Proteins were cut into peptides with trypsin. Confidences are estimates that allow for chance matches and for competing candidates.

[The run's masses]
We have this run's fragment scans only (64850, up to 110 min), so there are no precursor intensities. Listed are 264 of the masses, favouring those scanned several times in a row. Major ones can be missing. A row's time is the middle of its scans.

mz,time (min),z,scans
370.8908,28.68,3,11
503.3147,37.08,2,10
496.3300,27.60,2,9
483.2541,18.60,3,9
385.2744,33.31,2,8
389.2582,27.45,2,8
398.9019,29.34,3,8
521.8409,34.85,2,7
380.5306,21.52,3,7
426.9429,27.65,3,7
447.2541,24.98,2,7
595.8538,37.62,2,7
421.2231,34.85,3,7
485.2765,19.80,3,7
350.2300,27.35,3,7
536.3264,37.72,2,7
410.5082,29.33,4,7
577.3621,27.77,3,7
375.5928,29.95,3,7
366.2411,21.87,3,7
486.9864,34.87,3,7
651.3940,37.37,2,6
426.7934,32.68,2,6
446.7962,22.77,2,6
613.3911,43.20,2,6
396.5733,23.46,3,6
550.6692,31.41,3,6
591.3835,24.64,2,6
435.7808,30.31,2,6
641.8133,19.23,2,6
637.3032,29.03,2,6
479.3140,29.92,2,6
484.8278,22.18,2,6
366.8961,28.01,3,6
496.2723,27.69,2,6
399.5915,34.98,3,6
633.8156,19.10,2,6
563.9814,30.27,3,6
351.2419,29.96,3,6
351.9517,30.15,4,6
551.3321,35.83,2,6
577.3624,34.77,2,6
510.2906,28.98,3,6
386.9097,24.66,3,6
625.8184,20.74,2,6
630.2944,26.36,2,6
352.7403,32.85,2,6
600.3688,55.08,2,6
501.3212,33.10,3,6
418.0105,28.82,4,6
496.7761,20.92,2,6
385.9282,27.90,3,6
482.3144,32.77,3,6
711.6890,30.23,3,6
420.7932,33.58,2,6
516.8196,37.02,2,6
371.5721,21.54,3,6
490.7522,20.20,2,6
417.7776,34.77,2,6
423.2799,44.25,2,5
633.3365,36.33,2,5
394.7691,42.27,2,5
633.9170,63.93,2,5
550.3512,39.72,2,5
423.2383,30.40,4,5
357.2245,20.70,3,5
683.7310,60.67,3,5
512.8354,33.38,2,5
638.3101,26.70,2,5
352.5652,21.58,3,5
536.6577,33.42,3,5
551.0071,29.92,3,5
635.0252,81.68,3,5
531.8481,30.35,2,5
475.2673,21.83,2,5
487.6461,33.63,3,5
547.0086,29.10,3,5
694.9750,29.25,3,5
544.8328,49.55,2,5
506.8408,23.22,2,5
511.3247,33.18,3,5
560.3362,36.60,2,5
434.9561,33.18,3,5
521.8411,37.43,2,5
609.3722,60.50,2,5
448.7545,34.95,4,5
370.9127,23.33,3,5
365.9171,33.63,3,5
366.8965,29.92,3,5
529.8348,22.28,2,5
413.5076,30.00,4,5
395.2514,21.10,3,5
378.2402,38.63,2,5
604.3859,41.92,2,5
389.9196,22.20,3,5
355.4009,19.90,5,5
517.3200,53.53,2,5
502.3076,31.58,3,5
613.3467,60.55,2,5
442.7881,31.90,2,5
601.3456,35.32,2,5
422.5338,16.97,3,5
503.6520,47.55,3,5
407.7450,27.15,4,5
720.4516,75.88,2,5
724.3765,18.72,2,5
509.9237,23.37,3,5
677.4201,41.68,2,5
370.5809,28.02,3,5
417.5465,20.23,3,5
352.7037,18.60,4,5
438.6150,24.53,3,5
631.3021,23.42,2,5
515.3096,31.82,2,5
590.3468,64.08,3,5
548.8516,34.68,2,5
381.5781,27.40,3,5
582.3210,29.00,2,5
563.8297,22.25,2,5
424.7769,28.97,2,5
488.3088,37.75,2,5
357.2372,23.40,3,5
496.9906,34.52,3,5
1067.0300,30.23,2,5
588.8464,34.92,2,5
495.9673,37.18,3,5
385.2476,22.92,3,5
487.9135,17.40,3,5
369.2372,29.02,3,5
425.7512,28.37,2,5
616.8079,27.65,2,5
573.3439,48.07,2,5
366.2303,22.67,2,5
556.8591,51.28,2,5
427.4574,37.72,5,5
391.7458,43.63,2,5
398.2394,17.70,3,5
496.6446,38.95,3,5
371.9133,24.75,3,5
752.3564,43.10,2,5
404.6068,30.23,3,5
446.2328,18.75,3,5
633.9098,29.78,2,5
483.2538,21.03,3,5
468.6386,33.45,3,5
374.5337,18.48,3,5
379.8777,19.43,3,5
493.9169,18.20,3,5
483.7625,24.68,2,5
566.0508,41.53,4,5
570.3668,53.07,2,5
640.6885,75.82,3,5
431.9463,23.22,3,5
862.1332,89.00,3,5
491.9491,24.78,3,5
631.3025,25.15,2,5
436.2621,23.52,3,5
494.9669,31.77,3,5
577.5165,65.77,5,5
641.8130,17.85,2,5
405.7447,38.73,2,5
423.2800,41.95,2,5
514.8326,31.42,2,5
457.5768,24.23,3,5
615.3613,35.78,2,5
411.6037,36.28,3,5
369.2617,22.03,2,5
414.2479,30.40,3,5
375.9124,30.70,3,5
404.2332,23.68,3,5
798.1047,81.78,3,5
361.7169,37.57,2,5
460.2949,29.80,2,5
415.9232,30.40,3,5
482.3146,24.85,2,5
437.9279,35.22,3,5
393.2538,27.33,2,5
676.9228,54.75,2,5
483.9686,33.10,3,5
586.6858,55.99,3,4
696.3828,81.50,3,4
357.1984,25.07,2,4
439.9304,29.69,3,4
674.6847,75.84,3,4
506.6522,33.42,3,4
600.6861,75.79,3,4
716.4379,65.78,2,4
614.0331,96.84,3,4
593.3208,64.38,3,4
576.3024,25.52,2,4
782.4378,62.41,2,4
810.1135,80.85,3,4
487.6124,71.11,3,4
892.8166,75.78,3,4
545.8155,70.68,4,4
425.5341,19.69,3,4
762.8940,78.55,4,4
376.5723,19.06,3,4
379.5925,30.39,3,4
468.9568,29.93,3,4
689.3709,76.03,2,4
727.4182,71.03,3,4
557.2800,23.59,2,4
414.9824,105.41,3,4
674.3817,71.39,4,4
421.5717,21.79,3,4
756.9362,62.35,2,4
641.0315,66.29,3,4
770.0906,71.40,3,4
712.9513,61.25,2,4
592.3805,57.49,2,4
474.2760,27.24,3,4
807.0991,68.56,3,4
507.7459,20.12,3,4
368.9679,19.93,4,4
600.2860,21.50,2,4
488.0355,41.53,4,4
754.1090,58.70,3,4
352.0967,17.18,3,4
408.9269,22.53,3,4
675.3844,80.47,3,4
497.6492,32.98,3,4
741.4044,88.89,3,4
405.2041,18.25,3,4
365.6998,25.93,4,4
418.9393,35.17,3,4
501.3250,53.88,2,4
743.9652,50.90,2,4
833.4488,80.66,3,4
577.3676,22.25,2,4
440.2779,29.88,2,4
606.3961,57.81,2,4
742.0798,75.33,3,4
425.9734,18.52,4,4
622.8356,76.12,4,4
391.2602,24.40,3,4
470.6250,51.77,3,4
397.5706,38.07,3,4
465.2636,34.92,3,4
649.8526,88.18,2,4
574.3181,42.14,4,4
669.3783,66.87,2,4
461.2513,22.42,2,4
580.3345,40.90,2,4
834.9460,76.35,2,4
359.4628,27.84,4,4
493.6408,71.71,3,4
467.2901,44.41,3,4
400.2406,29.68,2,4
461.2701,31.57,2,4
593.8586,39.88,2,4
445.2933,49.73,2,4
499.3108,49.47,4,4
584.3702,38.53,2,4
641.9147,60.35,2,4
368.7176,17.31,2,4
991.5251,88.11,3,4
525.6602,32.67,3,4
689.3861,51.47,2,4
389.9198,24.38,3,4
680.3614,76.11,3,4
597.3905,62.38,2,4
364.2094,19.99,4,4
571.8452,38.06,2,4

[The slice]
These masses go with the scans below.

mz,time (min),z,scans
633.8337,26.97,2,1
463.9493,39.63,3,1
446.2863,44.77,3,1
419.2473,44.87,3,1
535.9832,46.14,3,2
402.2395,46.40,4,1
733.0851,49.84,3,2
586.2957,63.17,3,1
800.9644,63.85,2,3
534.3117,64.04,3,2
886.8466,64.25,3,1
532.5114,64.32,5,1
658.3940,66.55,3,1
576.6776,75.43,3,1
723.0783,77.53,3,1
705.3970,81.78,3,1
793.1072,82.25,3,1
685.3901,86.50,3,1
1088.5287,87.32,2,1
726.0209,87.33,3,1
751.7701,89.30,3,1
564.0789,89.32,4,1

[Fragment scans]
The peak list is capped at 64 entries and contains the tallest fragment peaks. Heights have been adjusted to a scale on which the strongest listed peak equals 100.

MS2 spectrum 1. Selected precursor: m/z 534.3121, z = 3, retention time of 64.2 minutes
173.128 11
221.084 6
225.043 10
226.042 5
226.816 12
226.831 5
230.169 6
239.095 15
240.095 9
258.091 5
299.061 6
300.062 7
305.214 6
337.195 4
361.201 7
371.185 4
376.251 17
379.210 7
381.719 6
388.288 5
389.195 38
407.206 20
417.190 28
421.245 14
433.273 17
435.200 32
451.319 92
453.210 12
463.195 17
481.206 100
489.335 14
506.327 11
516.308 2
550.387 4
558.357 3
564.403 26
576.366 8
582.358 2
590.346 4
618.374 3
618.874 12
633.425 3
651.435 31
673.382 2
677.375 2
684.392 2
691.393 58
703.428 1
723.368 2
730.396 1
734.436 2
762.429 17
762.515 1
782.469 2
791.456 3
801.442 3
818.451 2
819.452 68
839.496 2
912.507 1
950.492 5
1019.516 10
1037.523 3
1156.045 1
Candidate: (tmtpro)-ALSDAGMSIK(tmtpro), 0.99
Peaks accounted for: 305.214 (cleaved tag), 376.251 (b_1), 451.319 (y_1), 489.335 (b_2), 558.357 (b_3-H2O), 564.403 (y_2), 576.366 (b_3), 633.425 (y_3-H2O), 651.435 (y_3), 673.382 (b_4-H2O), 691.393 (b_4), 734.436 (a_5), 762.429 (b_5), 782.469 (y_4), 791.456 (a_6), 801.442 (b_6-H2O), 819.452 (b_6), 839.496 (y_5), 950.492 (b_7), 1019.516 (b_8-H2O), 1037.523 (b_8)

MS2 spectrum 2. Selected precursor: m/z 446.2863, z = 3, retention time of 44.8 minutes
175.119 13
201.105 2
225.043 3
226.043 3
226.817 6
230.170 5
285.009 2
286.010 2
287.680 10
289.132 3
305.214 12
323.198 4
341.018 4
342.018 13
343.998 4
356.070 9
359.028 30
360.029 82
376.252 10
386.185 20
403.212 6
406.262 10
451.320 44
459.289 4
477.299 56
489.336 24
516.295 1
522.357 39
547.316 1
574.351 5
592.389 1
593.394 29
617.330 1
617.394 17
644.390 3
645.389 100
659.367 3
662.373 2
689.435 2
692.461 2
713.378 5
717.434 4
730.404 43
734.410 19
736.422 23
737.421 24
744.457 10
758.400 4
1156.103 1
Candidate: (tmtpro)-TAPAVAAK(tmtpro), 0.99
Peaks accounted for: 305.214 (cleaved tag), 406.262 (b_1), 451.320 (y_1), 459.289 (b_2-H2O), 477.299 (b_2), 522.357 (y_2), 574.351 (b_3), 593.394 (y_3), 617.394 (a_4), 645.389 (b_4), 692.461 (y_4), 744.457 (b_5)

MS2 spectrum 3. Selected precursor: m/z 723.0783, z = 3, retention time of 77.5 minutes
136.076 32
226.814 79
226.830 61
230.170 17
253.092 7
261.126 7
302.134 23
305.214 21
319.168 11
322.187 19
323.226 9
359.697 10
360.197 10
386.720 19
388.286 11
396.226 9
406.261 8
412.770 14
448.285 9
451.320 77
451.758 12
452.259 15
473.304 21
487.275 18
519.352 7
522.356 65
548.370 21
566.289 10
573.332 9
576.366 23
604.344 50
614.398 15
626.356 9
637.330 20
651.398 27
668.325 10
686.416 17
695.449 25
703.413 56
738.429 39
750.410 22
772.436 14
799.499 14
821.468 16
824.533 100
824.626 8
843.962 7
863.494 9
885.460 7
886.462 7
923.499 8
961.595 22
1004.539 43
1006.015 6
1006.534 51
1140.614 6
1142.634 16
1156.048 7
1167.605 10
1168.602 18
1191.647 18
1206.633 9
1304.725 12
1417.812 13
Candidate: (tmtpro)-M(ox)NAIIIDDHPLAIAAIR, 0.99
Peaks accounted for: 305.214 (cleaved tag), 412.770 (y_8++), 566.289 (b_2), 573.332 (b_3-CH4SO), 614.398 (y_6), 637.330 (b_3), 686.416 (b_4-CH4SO), 750.410 (b_4), 799.499 (b_5-CH4SO), 824.533 (y_8), 863.494 (b_5), 961.595 (y_9), 1142.634 (b_8-CH4SO), 1191.647 (y_11), 1206.633 (b_8), 1304.725 (y_12), 1417.812 (y_13)

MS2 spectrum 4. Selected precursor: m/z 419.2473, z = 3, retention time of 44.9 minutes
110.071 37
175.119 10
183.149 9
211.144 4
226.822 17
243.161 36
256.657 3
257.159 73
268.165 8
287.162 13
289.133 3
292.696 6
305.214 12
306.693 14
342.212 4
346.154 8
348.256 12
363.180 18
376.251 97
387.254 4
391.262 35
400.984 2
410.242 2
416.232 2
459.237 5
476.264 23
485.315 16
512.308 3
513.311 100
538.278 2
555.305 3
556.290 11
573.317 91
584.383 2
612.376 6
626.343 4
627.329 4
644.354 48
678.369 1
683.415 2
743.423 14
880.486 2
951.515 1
Candidate: (tmtpro)-AHVAPLGMR, 0.99
Peaks accounted for: 110.071 (H immonium), 175.119 (y_1), 183.149 (internal-PL-CO), 211.144 (internal-PL), 257.159 (b_2++), 268.165 (internal-VAP), 287.162 (y_5++), 289.133 (y_2-NH3), 305.214 (cleaved tag), 306.693 (b_3++), 342.212 (b_4++), 346.154 (y_3-NH3), 348.256 (a_1), 363.180 (y_3), 376.251 (b_1), 459.237 (y_4-NH3), 476.264 (y_4), 485.315 (a_2), 513.311 (b_2), 556.290 (y_5-NH3), 573.317 (y_5), 584.383 (a_3), 612.376 (b_3), 627.329 (y_6-NH3), 644.354 (y_6), 683.415 (b_4), 743.423 (y_7), 880.486 (y_8)

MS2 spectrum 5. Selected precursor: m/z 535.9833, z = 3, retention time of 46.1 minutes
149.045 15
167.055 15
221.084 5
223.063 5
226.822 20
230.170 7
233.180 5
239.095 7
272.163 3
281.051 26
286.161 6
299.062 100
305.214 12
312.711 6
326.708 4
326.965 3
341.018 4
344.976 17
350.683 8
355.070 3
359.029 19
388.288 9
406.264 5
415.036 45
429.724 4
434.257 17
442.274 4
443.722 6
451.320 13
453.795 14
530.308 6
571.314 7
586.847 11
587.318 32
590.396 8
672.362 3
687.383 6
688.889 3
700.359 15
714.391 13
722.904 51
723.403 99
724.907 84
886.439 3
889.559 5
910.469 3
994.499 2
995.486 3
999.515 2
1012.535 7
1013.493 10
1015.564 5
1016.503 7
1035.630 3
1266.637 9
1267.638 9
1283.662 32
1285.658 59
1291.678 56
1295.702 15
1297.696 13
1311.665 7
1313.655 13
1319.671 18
Candidate: (tmtpro)-EHEWLRK(tmtpro), 0.90
Peaks accounted for: 286.161 (b_2++), 305.214 (cleaved tag), 350.683 (b_3++), 406.264 (a_1), 434.257 (b_1), 443.722 (b_4++), 451.320 (y_1), 453.795 (y_4++), 530.308 (prec-NH3+++), 571.314 (b_2), 586.847 (y_6++), 590.396 (y_2-NH3), 672.362 (a_3), 700.359 (b_3), 886.439 (b_4), 889.559 (y_4-NH3), 999.515 (b_5), 1035.630 (y_5)

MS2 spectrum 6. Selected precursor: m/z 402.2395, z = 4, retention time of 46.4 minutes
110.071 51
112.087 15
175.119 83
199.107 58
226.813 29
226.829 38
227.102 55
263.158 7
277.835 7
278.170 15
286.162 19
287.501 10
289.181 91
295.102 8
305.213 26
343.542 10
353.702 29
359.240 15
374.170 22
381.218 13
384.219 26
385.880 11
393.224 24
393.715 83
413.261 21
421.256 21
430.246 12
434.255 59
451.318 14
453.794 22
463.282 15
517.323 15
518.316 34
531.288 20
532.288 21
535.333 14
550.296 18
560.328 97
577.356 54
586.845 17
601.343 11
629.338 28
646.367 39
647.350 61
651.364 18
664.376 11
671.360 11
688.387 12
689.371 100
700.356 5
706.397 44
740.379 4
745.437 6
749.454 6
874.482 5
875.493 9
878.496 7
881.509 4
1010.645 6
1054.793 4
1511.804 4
The same neutral mass as scan 5, at another charge and at about the same time. Shared peaks include that scan's b_1, b_2++, b_3, y_1, y_4++ and y_6++.
Candidate: (tmtpro)-EHEWLRK(tmtpro), 0.90
Peaks accounted for: 110.071 (H immonium), 112.087 (R-NH3 immonium), 286.162 (b_2++), 305.213 (cleaved tag), 385.880 (b_6+++), 434.255 (b_1), 451.318 (y_1), 453.794 (y_4++), 518.316 (y_5++), 586.845 (y_6++), 700.356 (b_3)

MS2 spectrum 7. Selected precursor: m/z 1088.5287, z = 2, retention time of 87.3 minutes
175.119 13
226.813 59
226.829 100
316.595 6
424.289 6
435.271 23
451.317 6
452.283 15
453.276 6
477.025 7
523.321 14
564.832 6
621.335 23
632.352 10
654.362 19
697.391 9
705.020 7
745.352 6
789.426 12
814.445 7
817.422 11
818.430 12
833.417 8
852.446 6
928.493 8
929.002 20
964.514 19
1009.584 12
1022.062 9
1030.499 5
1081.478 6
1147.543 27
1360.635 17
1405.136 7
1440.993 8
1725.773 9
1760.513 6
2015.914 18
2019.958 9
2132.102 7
Candidate: (tmtpro)-FAMYPDWQPDADFIR, 0.99
Peaks accounted for: 175.119 (y_1), 424.289 (a_1), 435.271 (y_3), 452.283 (b_1), 523.321 (b_2), 621.335 (y_5), 654.362 (b_3), 789.426 (a_4), 817.422 (b_4), 833.417 (y_7), 1147.543 (y_9)

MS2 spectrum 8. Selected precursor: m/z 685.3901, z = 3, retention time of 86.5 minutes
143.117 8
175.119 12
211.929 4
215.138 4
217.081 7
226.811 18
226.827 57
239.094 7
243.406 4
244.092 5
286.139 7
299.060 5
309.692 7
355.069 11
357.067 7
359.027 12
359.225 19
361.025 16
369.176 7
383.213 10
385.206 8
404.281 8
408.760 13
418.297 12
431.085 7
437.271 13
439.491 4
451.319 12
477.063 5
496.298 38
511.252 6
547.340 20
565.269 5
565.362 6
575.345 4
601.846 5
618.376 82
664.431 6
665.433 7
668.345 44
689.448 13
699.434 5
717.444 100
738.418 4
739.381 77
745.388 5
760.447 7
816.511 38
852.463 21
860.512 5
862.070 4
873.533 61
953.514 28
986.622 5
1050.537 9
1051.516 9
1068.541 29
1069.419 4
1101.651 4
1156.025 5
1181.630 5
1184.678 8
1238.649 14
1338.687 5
Candidate: (tmtpro)-LEAVVGIDTLAGDIAHR, 0.99
Peaks accounted for: 175.119 (y_1), 215.138 (internal-TL), 217.081 (internal-DT), 244.092 (internal-AGD), 286.139 (internal-GID), 383.213 (y_3), 385.206 (internal-VGID), 418.297 (b_1), 496.298 (y_4), 547.340 (b_2), 618.376 (b_3), 668.345 (y_6), 689.448 (a_4), 699.434 (b_4-H2O), 717.444 (b_4), 739.381 (y_7), 816.511 (b_5), 852.463 (y_8), 873.533 (b_6), 953.514 (y_9), 986.622 (b_7), 1050.537 (y_10-H2O), 1051.516 (y_10-NH3), 1068.541 (y_10), 1101.651 (b_8), 1181.630 (y_11), 1184.678 (b_9-H2O), 1238.649 (y_12)

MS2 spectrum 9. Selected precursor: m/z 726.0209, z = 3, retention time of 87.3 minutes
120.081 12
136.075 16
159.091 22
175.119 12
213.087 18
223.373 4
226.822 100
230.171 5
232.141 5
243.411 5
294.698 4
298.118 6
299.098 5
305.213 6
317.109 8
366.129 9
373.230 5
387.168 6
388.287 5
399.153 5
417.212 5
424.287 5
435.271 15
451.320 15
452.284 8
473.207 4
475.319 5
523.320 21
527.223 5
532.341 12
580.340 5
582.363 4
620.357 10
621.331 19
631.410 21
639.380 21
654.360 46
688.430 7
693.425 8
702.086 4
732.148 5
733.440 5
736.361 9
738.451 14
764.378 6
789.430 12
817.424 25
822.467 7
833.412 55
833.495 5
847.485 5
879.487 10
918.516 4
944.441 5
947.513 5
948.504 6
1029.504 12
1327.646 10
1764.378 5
Same neutral mass as scan 7, in a different charge state and at about the same time. The peaks in common include scan 7's b_1, b_2, b_3, b_4, y_1, y_3, y_5 and y_7.
Candidate: (tmtpro)-FAMYPDWQPDADFIR, 0.99
Peaks accounted for: 120.081 (F immonium), 136.075 (Y immonium), 159.091 (W immonium), 175.119 (y_1), 213.087 (internal-PD), 305.213 (cleaved tag), 399.153 (internal-PDAD), 417.212 (y_7++), 424.287 (a_1), 435.271 (y_3), 452.284 (b_1), 523.320 (b_2), 527.223 (internal-PDWQ), 621.331 (y_5), 654.360 (b_3), 736.361 (y_6), 789.430 (a_4), 817.424 (b_4), 833.412 (y_7), 944.441 (y_8-NH3), 1029.504 (b_6)
Likely also present: (tmtpro)-QFIEGFEDGIVGMK(tmtpro) [z=3] - 451.320 (y_1), 580.340 (b_2), 582.363 (y_2), 639.380 (y_3), 693.425 (b_3), 738.451 (y_4), 822.467 (b_4), 879.487 (b_5), 1327.646 (b_9)

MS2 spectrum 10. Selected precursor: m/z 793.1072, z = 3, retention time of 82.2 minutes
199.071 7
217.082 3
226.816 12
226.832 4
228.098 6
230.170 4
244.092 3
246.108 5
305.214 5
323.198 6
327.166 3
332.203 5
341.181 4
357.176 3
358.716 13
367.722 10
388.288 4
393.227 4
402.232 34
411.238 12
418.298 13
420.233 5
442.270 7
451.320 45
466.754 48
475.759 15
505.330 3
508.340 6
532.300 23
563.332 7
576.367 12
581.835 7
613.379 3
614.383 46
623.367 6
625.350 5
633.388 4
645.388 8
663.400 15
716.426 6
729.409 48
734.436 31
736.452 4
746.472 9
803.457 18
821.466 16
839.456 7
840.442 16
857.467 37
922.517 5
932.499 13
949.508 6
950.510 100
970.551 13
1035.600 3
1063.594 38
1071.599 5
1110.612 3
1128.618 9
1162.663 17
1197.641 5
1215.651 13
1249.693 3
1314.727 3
Candidate: (tmtpro)-ISASASEIVSGTLQDYK(tmtpro), 0.99
Peaks accounted for: 199.071 (internal-SE-H2O), 217.082 (internal-SE), 228.098 (internal-SAS-H2O), 244.092 (internal-QD), 246.108 (internal-SAS), 305.214 (cleaved tag), 357.176 (internal-LQD), 418.298 (b_1), 420.233 (y_4-H2O++), 451.320 (y_1), 505.330 (b_2), 576.367 (b_3), 614.383 (y_2), 645.388 (b_4-H2O), 663.400 (b_4), 716.426 (b_5-H2O), 729.409 (y_3), 734.436 (b_5), 803.457 (b_6-H2O), 821.466 (b_6), 839.456 (y_4-H2O), 840.442 (y_4-NH3), 857.467 (y_4), 922.517 (a_7), 932.499 (b_7-H2O), 950.510 (b_7), 970.551 (y_5), 1035.600 (a_8), 1063.594 (b_8), 1071.599 (y_6), 1110.612 (y_7-H2O), 1128.618 (y_7), 1162.663 (b_9), 1197.641 (y_8-H2O), 1215.651 (y_8), 1249.693 (b_10), 1314.727 (y_9)

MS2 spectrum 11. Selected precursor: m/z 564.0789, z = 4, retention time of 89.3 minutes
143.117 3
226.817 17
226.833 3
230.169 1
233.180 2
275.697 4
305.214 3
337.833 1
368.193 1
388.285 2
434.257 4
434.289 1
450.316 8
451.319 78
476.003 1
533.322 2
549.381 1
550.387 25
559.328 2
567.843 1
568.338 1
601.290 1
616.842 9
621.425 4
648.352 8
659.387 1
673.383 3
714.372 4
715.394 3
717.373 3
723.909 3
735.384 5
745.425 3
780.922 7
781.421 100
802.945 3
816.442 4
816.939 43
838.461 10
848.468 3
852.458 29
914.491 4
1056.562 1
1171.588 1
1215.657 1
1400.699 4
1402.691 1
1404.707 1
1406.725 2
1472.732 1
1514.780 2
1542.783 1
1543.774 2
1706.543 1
Candidate: (tmtpro)-EVDSIIRDLTDAAVK(tmtpro), 0.99
Peaks accounted for: 275.697 (y_2++), 305.214 (cleaved tag), 434.257 (b_1), 434.289 (y_1-NH3), 451.319 (y_1), 533.322 (b_2), 550.387 (y_2), 559.328 (b_7++), 616.842 (b_8++), 621.425 (y_3), 648.352 (b_3), 673.383 (b_9++), 715.394 (b_10-NH3++), 717.373 (b_4-H2O), 723.909 (b_10++), 735.384 (b_4), 781.421 (b_11++), 816.939 (b_12++), 848.468 (b_5), 852.458 (b_13++), 1215.657 (b_8-NH3)

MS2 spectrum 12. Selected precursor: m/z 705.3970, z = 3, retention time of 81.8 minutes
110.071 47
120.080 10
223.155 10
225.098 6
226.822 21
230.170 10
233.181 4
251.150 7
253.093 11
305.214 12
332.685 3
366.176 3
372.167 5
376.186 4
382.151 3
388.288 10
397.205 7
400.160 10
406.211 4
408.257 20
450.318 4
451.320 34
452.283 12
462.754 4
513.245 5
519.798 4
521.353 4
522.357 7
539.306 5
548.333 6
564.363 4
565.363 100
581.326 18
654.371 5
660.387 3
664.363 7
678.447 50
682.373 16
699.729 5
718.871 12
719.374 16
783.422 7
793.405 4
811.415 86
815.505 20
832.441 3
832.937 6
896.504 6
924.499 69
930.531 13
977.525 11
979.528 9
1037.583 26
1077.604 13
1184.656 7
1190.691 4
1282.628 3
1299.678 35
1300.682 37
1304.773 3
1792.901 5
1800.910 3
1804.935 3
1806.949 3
Candidate: (tmtpro)-FETEIIFDHINK(tmtpro), 0.99
Peaks accounted for: 110.071 (H immonium), 120.080 (F immonium), 223.155 (internal-HI-CO), 225.098 (internal-DH-CO), 251.150 (internal-HI), 253.093 (internal-DH), 305.214 (cleaved tag), 366.176 (internal-DHI), 376.186 (internal-IFD), 400.160 (internal-FDH), 408.257 (y_4++), 451.320 (y_1), 452.283 (b_1), 513.245 (internal-IFDH), 539.306 (y_6++), 548.333 (y_2-NH3), 565.363 (y_2), 581.326 (b_2), 664.363 (b_3-H2O), 678.447 (y_3), 682.373 (b_3), 699.729 (prec-NH3+++), 718.871 (b_9++), 719.374 (b_9++ isotope), 783.422 (a_4), 793.405 (b_4-H2O), 811.415 (b_4), 815.505 (y_4), 832.441 (b_11++), 896.504 (a_5), 924.499 (b_5), 930.531 (y_5), 1037.583 (b_6), 1077.604 (y_6), 1184.656 (b_7), 1190.691 (y_7), 1299.678 (b_8), 1300.682 (b_8 isotope)

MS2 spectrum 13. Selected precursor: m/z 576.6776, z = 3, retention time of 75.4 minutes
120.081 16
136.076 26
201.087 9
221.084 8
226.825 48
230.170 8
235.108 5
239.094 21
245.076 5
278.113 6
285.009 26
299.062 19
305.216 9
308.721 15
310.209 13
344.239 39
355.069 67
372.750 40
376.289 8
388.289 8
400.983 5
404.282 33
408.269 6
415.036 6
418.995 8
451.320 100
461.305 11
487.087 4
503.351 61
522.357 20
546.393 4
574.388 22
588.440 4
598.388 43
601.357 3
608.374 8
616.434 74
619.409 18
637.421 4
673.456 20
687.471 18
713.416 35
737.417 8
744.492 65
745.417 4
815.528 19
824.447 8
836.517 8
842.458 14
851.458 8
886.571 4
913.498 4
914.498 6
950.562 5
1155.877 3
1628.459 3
Candidate: (tmtpro)-VVLAGAAEDFK(tmtpro), 0.99
Peaks accounted for: 120.081 (F immonium), 201.087 (internal-AE), 245.076 (internal-ED), 305.216 (cleaved tag), 376.289 (a_1), 404.282 (b_1), 451.320 (y_1), 503.351 (b_2), 588.440 (a_3), 598.388 (y_2), 616.434 (b_3), 687.471 (b_4), 713.416 (y_3), 744.492 (b_5), 815.528 (b_6), 824.447 (y_4-H2O), 842.458 (y_4), 886.571 (b_7), 913.498 (y_5)

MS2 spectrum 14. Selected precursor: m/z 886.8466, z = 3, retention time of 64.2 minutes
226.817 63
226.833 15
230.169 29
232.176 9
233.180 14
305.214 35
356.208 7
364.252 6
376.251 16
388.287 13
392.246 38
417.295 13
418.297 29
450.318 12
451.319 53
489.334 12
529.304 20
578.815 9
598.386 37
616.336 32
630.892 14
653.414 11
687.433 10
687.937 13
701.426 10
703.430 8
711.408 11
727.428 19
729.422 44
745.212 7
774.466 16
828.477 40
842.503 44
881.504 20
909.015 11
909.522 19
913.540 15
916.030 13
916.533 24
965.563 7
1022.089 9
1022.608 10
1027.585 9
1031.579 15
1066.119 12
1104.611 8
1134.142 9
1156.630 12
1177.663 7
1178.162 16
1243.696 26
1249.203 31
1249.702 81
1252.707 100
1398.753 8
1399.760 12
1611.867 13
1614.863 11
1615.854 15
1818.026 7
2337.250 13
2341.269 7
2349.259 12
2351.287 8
Candidate: (tmtpro)-SHSLIANEELK(tmtpro)TEFK(tmtpro), 0.99
Peaks accounted for: 305.214 (cleaved tag), 356.208 (b_4-H2O++), 364.252 (a_1), 392.246 (b_1), 451.319 (y_1), 529.304 (b_2), 578.815 (b_8++), 598.386 (y_2), 616.336 (b_3), 630.892 (y_5++), 687.433 (y_6++), 687.937 (y_6++ isotope), 701.426 (a_4), 711.408 (b_4-H2O), 727.428 (y_3), 729.422 (b_4), 828.477 (y_4), 842.503 (b_5), 909.015 (y_10++), 909.522 (y_10++ isotope), 913.540 (b_6), 916.030 (b_11++), 916.533 (b_11++ isotope), 965.563 (y_11++), 1022.089 (y_12++), 1027.585 (b_7), 1104.611 (b_14++), 1134.142 (y_14++), 1156.630 (b_8), 1398.753 (b_10), 1399.760 (b_10 isotope)

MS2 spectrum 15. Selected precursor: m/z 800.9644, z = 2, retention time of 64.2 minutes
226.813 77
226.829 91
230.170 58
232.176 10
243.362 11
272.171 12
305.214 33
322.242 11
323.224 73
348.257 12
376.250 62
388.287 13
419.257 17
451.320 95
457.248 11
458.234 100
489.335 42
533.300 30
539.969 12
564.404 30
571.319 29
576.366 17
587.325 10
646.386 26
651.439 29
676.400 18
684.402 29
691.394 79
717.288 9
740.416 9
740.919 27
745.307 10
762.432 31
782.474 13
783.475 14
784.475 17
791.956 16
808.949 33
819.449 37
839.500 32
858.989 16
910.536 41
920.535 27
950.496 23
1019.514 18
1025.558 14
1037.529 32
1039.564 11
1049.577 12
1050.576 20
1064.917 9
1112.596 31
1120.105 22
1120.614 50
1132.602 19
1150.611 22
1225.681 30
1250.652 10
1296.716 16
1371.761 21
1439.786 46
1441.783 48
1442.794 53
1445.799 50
The same neutral mass as scan 1, at another charge and at about the same time. Recurring here: that scan's b_6, b_7, b_8, y_1, y_2, y_3, y_4 and y_5.
Candidate: (tmtpro)-ALSDAGMSIK(tmtpro), 0.99
Peaks accounted for: 305.214 (cleaved tag), 348.257 (a_1), 376.250 (b_1), 451.320 (y_1), 489.335 (b_2), 564.404 (y_2), 576.366 (b_3), 651.439 (y_3), 691.394 (b_4), 762.432 (b_5), 782.474 (y_4), 791.956 (prec-H2O++), 819.449 (b_6), 839.500 (y_5), 910.536 (y_6), 950.496 (b_7), 1019.514 (b_8-H2O), 1025.558 (y_7), 1037.529 (b_8), 1112.596 (y_8), 1132.602 (b_9-H2O), 1150.611 (b_9), 1225.681 (y_9)

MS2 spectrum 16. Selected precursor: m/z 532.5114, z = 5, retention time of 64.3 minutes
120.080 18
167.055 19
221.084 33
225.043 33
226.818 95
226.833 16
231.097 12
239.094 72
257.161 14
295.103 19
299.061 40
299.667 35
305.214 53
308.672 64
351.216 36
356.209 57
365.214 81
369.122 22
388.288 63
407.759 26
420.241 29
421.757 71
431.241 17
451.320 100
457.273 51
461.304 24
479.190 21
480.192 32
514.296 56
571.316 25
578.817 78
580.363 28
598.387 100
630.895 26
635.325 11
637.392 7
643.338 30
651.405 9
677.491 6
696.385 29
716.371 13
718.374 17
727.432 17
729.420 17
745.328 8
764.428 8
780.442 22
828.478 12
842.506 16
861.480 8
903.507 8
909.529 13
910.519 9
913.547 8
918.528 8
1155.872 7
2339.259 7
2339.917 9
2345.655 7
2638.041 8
The same neutral mass as scan 14, at another charge and at about the same time. Shared peaks include scan 14's b_5, b_6, b_8++, y_1, y_2, y_3, y_4 and y_5++.
Candidate: (tmtpro)-SHSLIANEELK(tmtpro)TEFK(tmtpro), 0.99
Peaks accounted for: 120.080 (F immonium), 231.097 (internal-TE), 299.667 (b_3-H2O++), 305.214 (cleaved tag), 308.672 (b_3++), 356.209 (b_4-H2O++), 365.214 (b_4++), 421.757 (b_5++), 451.320 (y_1), 457.273 (b_6++), 514.296 (b_7++), 578.817 (b_8++), 598.387 (y_2), 630.895 (y_5++), 643.338 (b_9++), 727.432 (y_3), 729.420 (b_4), 828.478 (y_4), 842.506 (b_5), 913.547 (b_6)

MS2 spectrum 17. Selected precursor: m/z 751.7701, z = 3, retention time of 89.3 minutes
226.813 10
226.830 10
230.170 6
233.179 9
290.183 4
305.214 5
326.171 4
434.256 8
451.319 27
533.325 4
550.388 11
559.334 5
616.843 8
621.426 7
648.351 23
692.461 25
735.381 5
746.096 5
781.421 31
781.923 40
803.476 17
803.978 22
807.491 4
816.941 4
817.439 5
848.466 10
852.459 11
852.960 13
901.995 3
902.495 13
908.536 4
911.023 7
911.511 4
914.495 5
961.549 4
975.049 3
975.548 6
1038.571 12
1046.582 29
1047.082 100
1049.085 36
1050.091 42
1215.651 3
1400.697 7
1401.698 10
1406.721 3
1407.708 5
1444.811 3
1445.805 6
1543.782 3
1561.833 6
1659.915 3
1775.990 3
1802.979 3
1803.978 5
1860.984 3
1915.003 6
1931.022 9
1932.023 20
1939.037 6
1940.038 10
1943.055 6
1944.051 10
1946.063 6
Same neutral mass as scan 11, at another charge and at about the same time. The peaks in common include that scan's b_7++, b_8++, b_11++, b_12++, b_13++, y_1, y_2 and y_3.
Candidate: (tmtpro)-EVDSIIRDLTDAAVK(tmtpro), 0.99
Peaks accounted for: 305.214 (cleaved tag), 434.256 (b_1), 451.319 (y_1), 533.325 (b_2), 550.388 (y_2), 559.334 (b_7++), 616.843 (b_8++), 621.426 (y_3), 648.351 (b_3), 692.461 (y_4), 735.381 (b_4), 746.096 (prec-NH3+++), 781.421 (b_11++), 781.923 (b_11++ isotope), 803.476 (y_12++), 803.978 (y_12++ isotope), 807.491 (y_5), 816.941 (b_12++), 817.439 (b_12++ isotope), 848.466 (b_5), 852.459 (b_13++), 852.960 (b_13++ isotope), 901.995 (b_14++), 908.536 (y_6), 961.549 (b_6), 1215.651 (b_8-NH3), 1561.833 (b_11), 1802.979 (b_14), 1803.978 (b_14 isotope)

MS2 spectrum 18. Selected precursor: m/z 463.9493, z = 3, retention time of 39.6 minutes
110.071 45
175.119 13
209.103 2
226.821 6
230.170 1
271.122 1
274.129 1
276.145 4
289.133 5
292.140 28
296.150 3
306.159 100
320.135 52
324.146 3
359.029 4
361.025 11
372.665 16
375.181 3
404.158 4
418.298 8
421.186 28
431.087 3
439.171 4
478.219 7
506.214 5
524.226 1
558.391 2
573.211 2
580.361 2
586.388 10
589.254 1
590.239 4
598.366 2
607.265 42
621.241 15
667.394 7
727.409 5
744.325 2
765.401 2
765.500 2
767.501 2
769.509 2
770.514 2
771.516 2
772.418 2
Candidate: (tmtpro)-LPAHSEK(tmtpro), 0.30
Peaks accounted for: 110.071 (H immonium), 418.298 (b_1), 558.391 (a_3), 580.361 (y_2), 586.388 (b_3), 667.394 (y_3)

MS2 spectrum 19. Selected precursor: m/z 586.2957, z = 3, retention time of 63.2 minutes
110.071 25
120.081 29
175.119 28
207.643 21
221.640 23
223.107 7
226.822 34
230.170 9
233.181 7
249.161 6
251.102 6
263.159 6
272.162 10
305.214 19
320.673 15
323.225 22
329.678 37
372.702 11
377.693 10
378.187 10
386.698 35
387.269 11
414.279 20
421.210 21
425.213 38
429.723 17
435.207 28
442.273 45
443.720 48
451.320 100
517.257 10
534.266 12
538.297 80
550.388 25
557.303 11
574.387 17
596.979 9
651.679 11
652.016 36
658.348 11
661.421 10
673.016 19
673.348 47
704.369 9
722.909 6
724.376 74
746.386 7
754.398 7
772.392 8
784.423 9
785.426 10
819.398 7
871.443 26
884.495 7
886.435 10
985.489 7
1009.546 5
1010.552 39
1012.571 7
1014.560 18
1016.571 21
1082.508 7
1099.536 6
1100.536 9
Candidate: (tmtpro)-HTDNNFWLSYR, 0.99
Peaks accounted for: 110.071 (H immonium), 120.081 (F immonium), 175.119 (y_1), 221.640 (b_1++), 223.107 (internal-SY-CO), 251.102 (internal-SY), 263.159 (b_2-H2O++), 272.162 (b_2++), 305.214 (cleaved tag), 320.673 (b_3-H2O++), 329.678 (b_3++), 377.693 (b_4-H2O++), 378.187 (b_4-NH3++), 386.698 (b_4++), 414.279 (a_1), 425.213 (y_3), 435.207 (b_5-NH3++), 442.273 (b_1), 443.720 (b_5++), 517.257 (b_6++), 538.297 (y_4), 658.348 (b_3), 724.376 (y_5), 772.392 (b_4), 871.443 (y_6), 886.435 (b_5), 985.489 (y_7), 1082.508 (y_8-NH3), 1099.536 (y_8)

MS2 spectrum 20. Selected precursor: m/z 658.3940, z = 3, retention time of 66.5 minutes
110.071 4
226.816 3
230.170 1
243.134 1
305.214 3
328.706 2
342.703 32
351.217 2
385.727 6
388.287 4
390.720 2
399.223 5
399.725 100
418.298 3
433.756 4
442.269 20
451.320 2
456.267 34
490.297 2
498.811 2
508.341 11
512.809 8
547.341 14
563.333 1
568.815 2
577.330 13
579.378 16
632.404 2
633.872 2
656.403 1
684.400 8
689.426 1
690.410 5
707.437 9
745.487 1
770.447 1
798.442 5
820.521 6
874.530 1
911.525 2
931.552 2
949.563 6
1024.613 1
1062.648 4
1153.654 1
Candidate: (tmtpro)-LEHNIIELQAK(tmtpro)G, 0.99
Peaks accounted for: 110.071 (H immonium), 243.134 (internal-IE), 305.214 (cleaved tag), 342.703 (b_3++), 390.720 (b_4-H2O++), 399.725 (b_4++), 418.298 (b_1), 456.267 (b_5++), 508.341 (y_2), 512.809 (b_6++), 547.341 (b_2), 568.815 (b_7-NH3++), 577.330 (b_7++), 579.378 (y_3), 632.404 (internal-QAK(tmtpro)), 633.872 (b_8++), 656.403 (a_3), 684.400 (b_3), 689.426 (y_4-H2O), 690.410 (y_4-NH3), 707.437 (y_4), 745.487 (internal-LQAK(tmtpro)), 770.447 (a_4), 798.442 (b_4), 820.521 (y_5), 911.525 (b_5), 931.552 (y_6-H2O), 949.563 (y_6), 1024.613 (b_6), 1062.648 (y_7), 1153.654 (b_7)

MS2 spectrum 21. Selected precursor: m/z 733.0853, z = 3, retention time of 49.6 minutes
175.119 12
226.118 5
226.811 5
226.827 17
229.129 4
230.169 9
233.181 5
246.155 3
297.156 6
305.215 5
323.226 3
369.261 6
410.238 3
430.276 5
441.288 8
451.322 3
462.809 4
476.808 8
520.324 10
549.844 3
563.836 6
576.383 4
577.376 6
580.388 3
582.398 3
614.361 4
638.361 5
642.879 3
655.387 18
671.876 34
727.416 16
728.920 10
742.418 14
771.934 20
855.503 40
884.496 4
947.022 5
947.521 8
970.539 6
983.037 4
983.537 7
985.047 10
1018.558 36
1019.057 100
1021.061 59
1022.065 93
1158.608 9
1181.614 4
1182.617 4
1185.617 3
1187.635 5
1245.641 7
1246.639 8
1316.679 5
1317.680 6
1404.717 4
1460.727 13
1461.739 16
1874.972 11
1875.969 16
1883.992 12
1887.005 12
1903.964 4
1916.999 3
Candidate: (tmtpro)-K(tmtpro)GSASSTDLSPQAIAR, 0.99
Peaks accounted for: 175.119 (y_1), 229.129 (y_2-NH3), 246.155 (y_2), 297.156 (internal-PQA), 305.215 (cleaved tag), 369.261 (b_1++), 410.238 (internal-PQAI), 430.276 (y_4), 441.288 (b_3++), 476.808 (b_4++), 520.324 (b_5++), 563.836 (b_6++), 614.361 (b_7++), 638.361 (y_6-NH3), 655.387 (y_6), 671.876 (b_8++), 742.418 (y_7), 771.934 (b_10++), 855.503 (y_8), 884.496 (b_12++), 1158.608 (y_11), 1245.641 (y_12), 1246.639 (y_12 isotope), 1316.679 (y_13), 1317.680 (y_13 isotope), 1460.727 (y_15), 1461.739 (y_15 isotope)

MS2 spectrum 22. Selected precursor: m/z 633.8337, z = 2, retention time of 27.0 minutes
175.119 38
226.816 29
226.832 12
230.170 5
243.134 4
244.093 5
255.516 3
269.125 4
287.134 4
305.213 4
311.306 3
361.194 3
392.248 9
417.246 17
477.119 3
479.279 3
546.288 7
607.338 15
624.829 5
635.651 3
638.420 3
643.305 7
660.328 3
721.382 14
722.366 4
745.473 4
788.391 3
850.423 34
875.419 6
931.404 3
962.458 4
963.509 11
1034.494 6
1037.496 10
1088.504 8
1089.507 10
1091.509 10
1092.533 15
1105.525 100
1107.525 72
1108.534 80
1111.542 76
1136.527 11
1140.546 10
Candidate: (tmtpro)-SSQNEIER, 0.99
Peaks accounted for: 175.119 (y_1), 287.134 (y_2-NH3), 305.213 (cleaved tag), 392.248 (b_1), 417.246 (y_3), 479.279 (b_2), 546.288 (y_4), 607.338 (b_3), 624.829 (prec-H2O++), 643.305 (y_5-NH3), 660.328 (y_5), 721.382 (b_4), 788.391 (y_6), 850.423 (b_5), 875.419 (y_7), 963.509 (b_6)

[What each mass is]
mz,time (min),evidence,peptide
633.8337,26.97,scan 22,(tmtpro)-SSQNEIER
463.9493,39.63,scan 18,(tmtpro)-LPAHSEK(tmtpro) (only a guess)
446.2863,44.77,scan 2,(tmtpro)-TAPAVAAK(tmtpro)
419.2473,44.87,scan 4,(tmtpro)-AHVAPLGMR
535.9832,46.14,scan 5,(tmtpro)-EHEWLRK(tmtpro)
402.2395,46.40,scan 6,(tmtpro)-EHEWLRK(tmtpro)
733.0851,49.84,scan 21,(tmtpro)-K(tmtpro)GSASSTDLSPQAIAR
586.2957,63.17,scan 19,(tmtpro)-HTDNNFWLSYR
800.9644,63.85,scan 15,(tmtpro)-ALSDAGMSIK(tmtpro)
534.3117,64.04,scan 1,(tmtpro)-ALSDAGMSIK(tmtpro)
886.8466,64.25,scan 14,(tmtpro)-SHSLIANEELK(tmtpro)TEFK(tmtpro)
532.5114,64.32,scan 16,(tmtpro)-SHSLIANEELK(tmtpro)TEFK(tmtpro)
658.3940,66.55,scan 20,(tmtpro)-LEHNIIELQAK(tmtpro)G
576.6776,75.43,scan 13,(tmtpro)-VVLAGAAEDFK(tmtpro)
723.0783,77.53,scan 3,(tmtpro)-M(ox)NAIIIDDHPLAIAAIR
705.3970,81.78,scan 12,(tmtpro)-FETEIIFDHINK(tmtpro)
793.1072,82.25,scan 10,(tmtpro)-ISASASEIVSGTLQDYK(tmtpro)
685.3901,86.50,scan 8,(tmtpro)-LEAVVGIDTLAGDIAHR
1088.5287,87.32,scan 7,(tmtpro)-FAMYPDWQPDADFIR
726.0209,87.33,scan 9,(tmtpro)-FAMYPDWQPDADFIR
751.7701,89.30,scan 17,(tmtpro)-EVDSIIRDLTDAAVK(tmtpro)
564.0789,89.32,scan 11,(tmtpro)-EVDSIIRDLTDAAVK(tmtpro)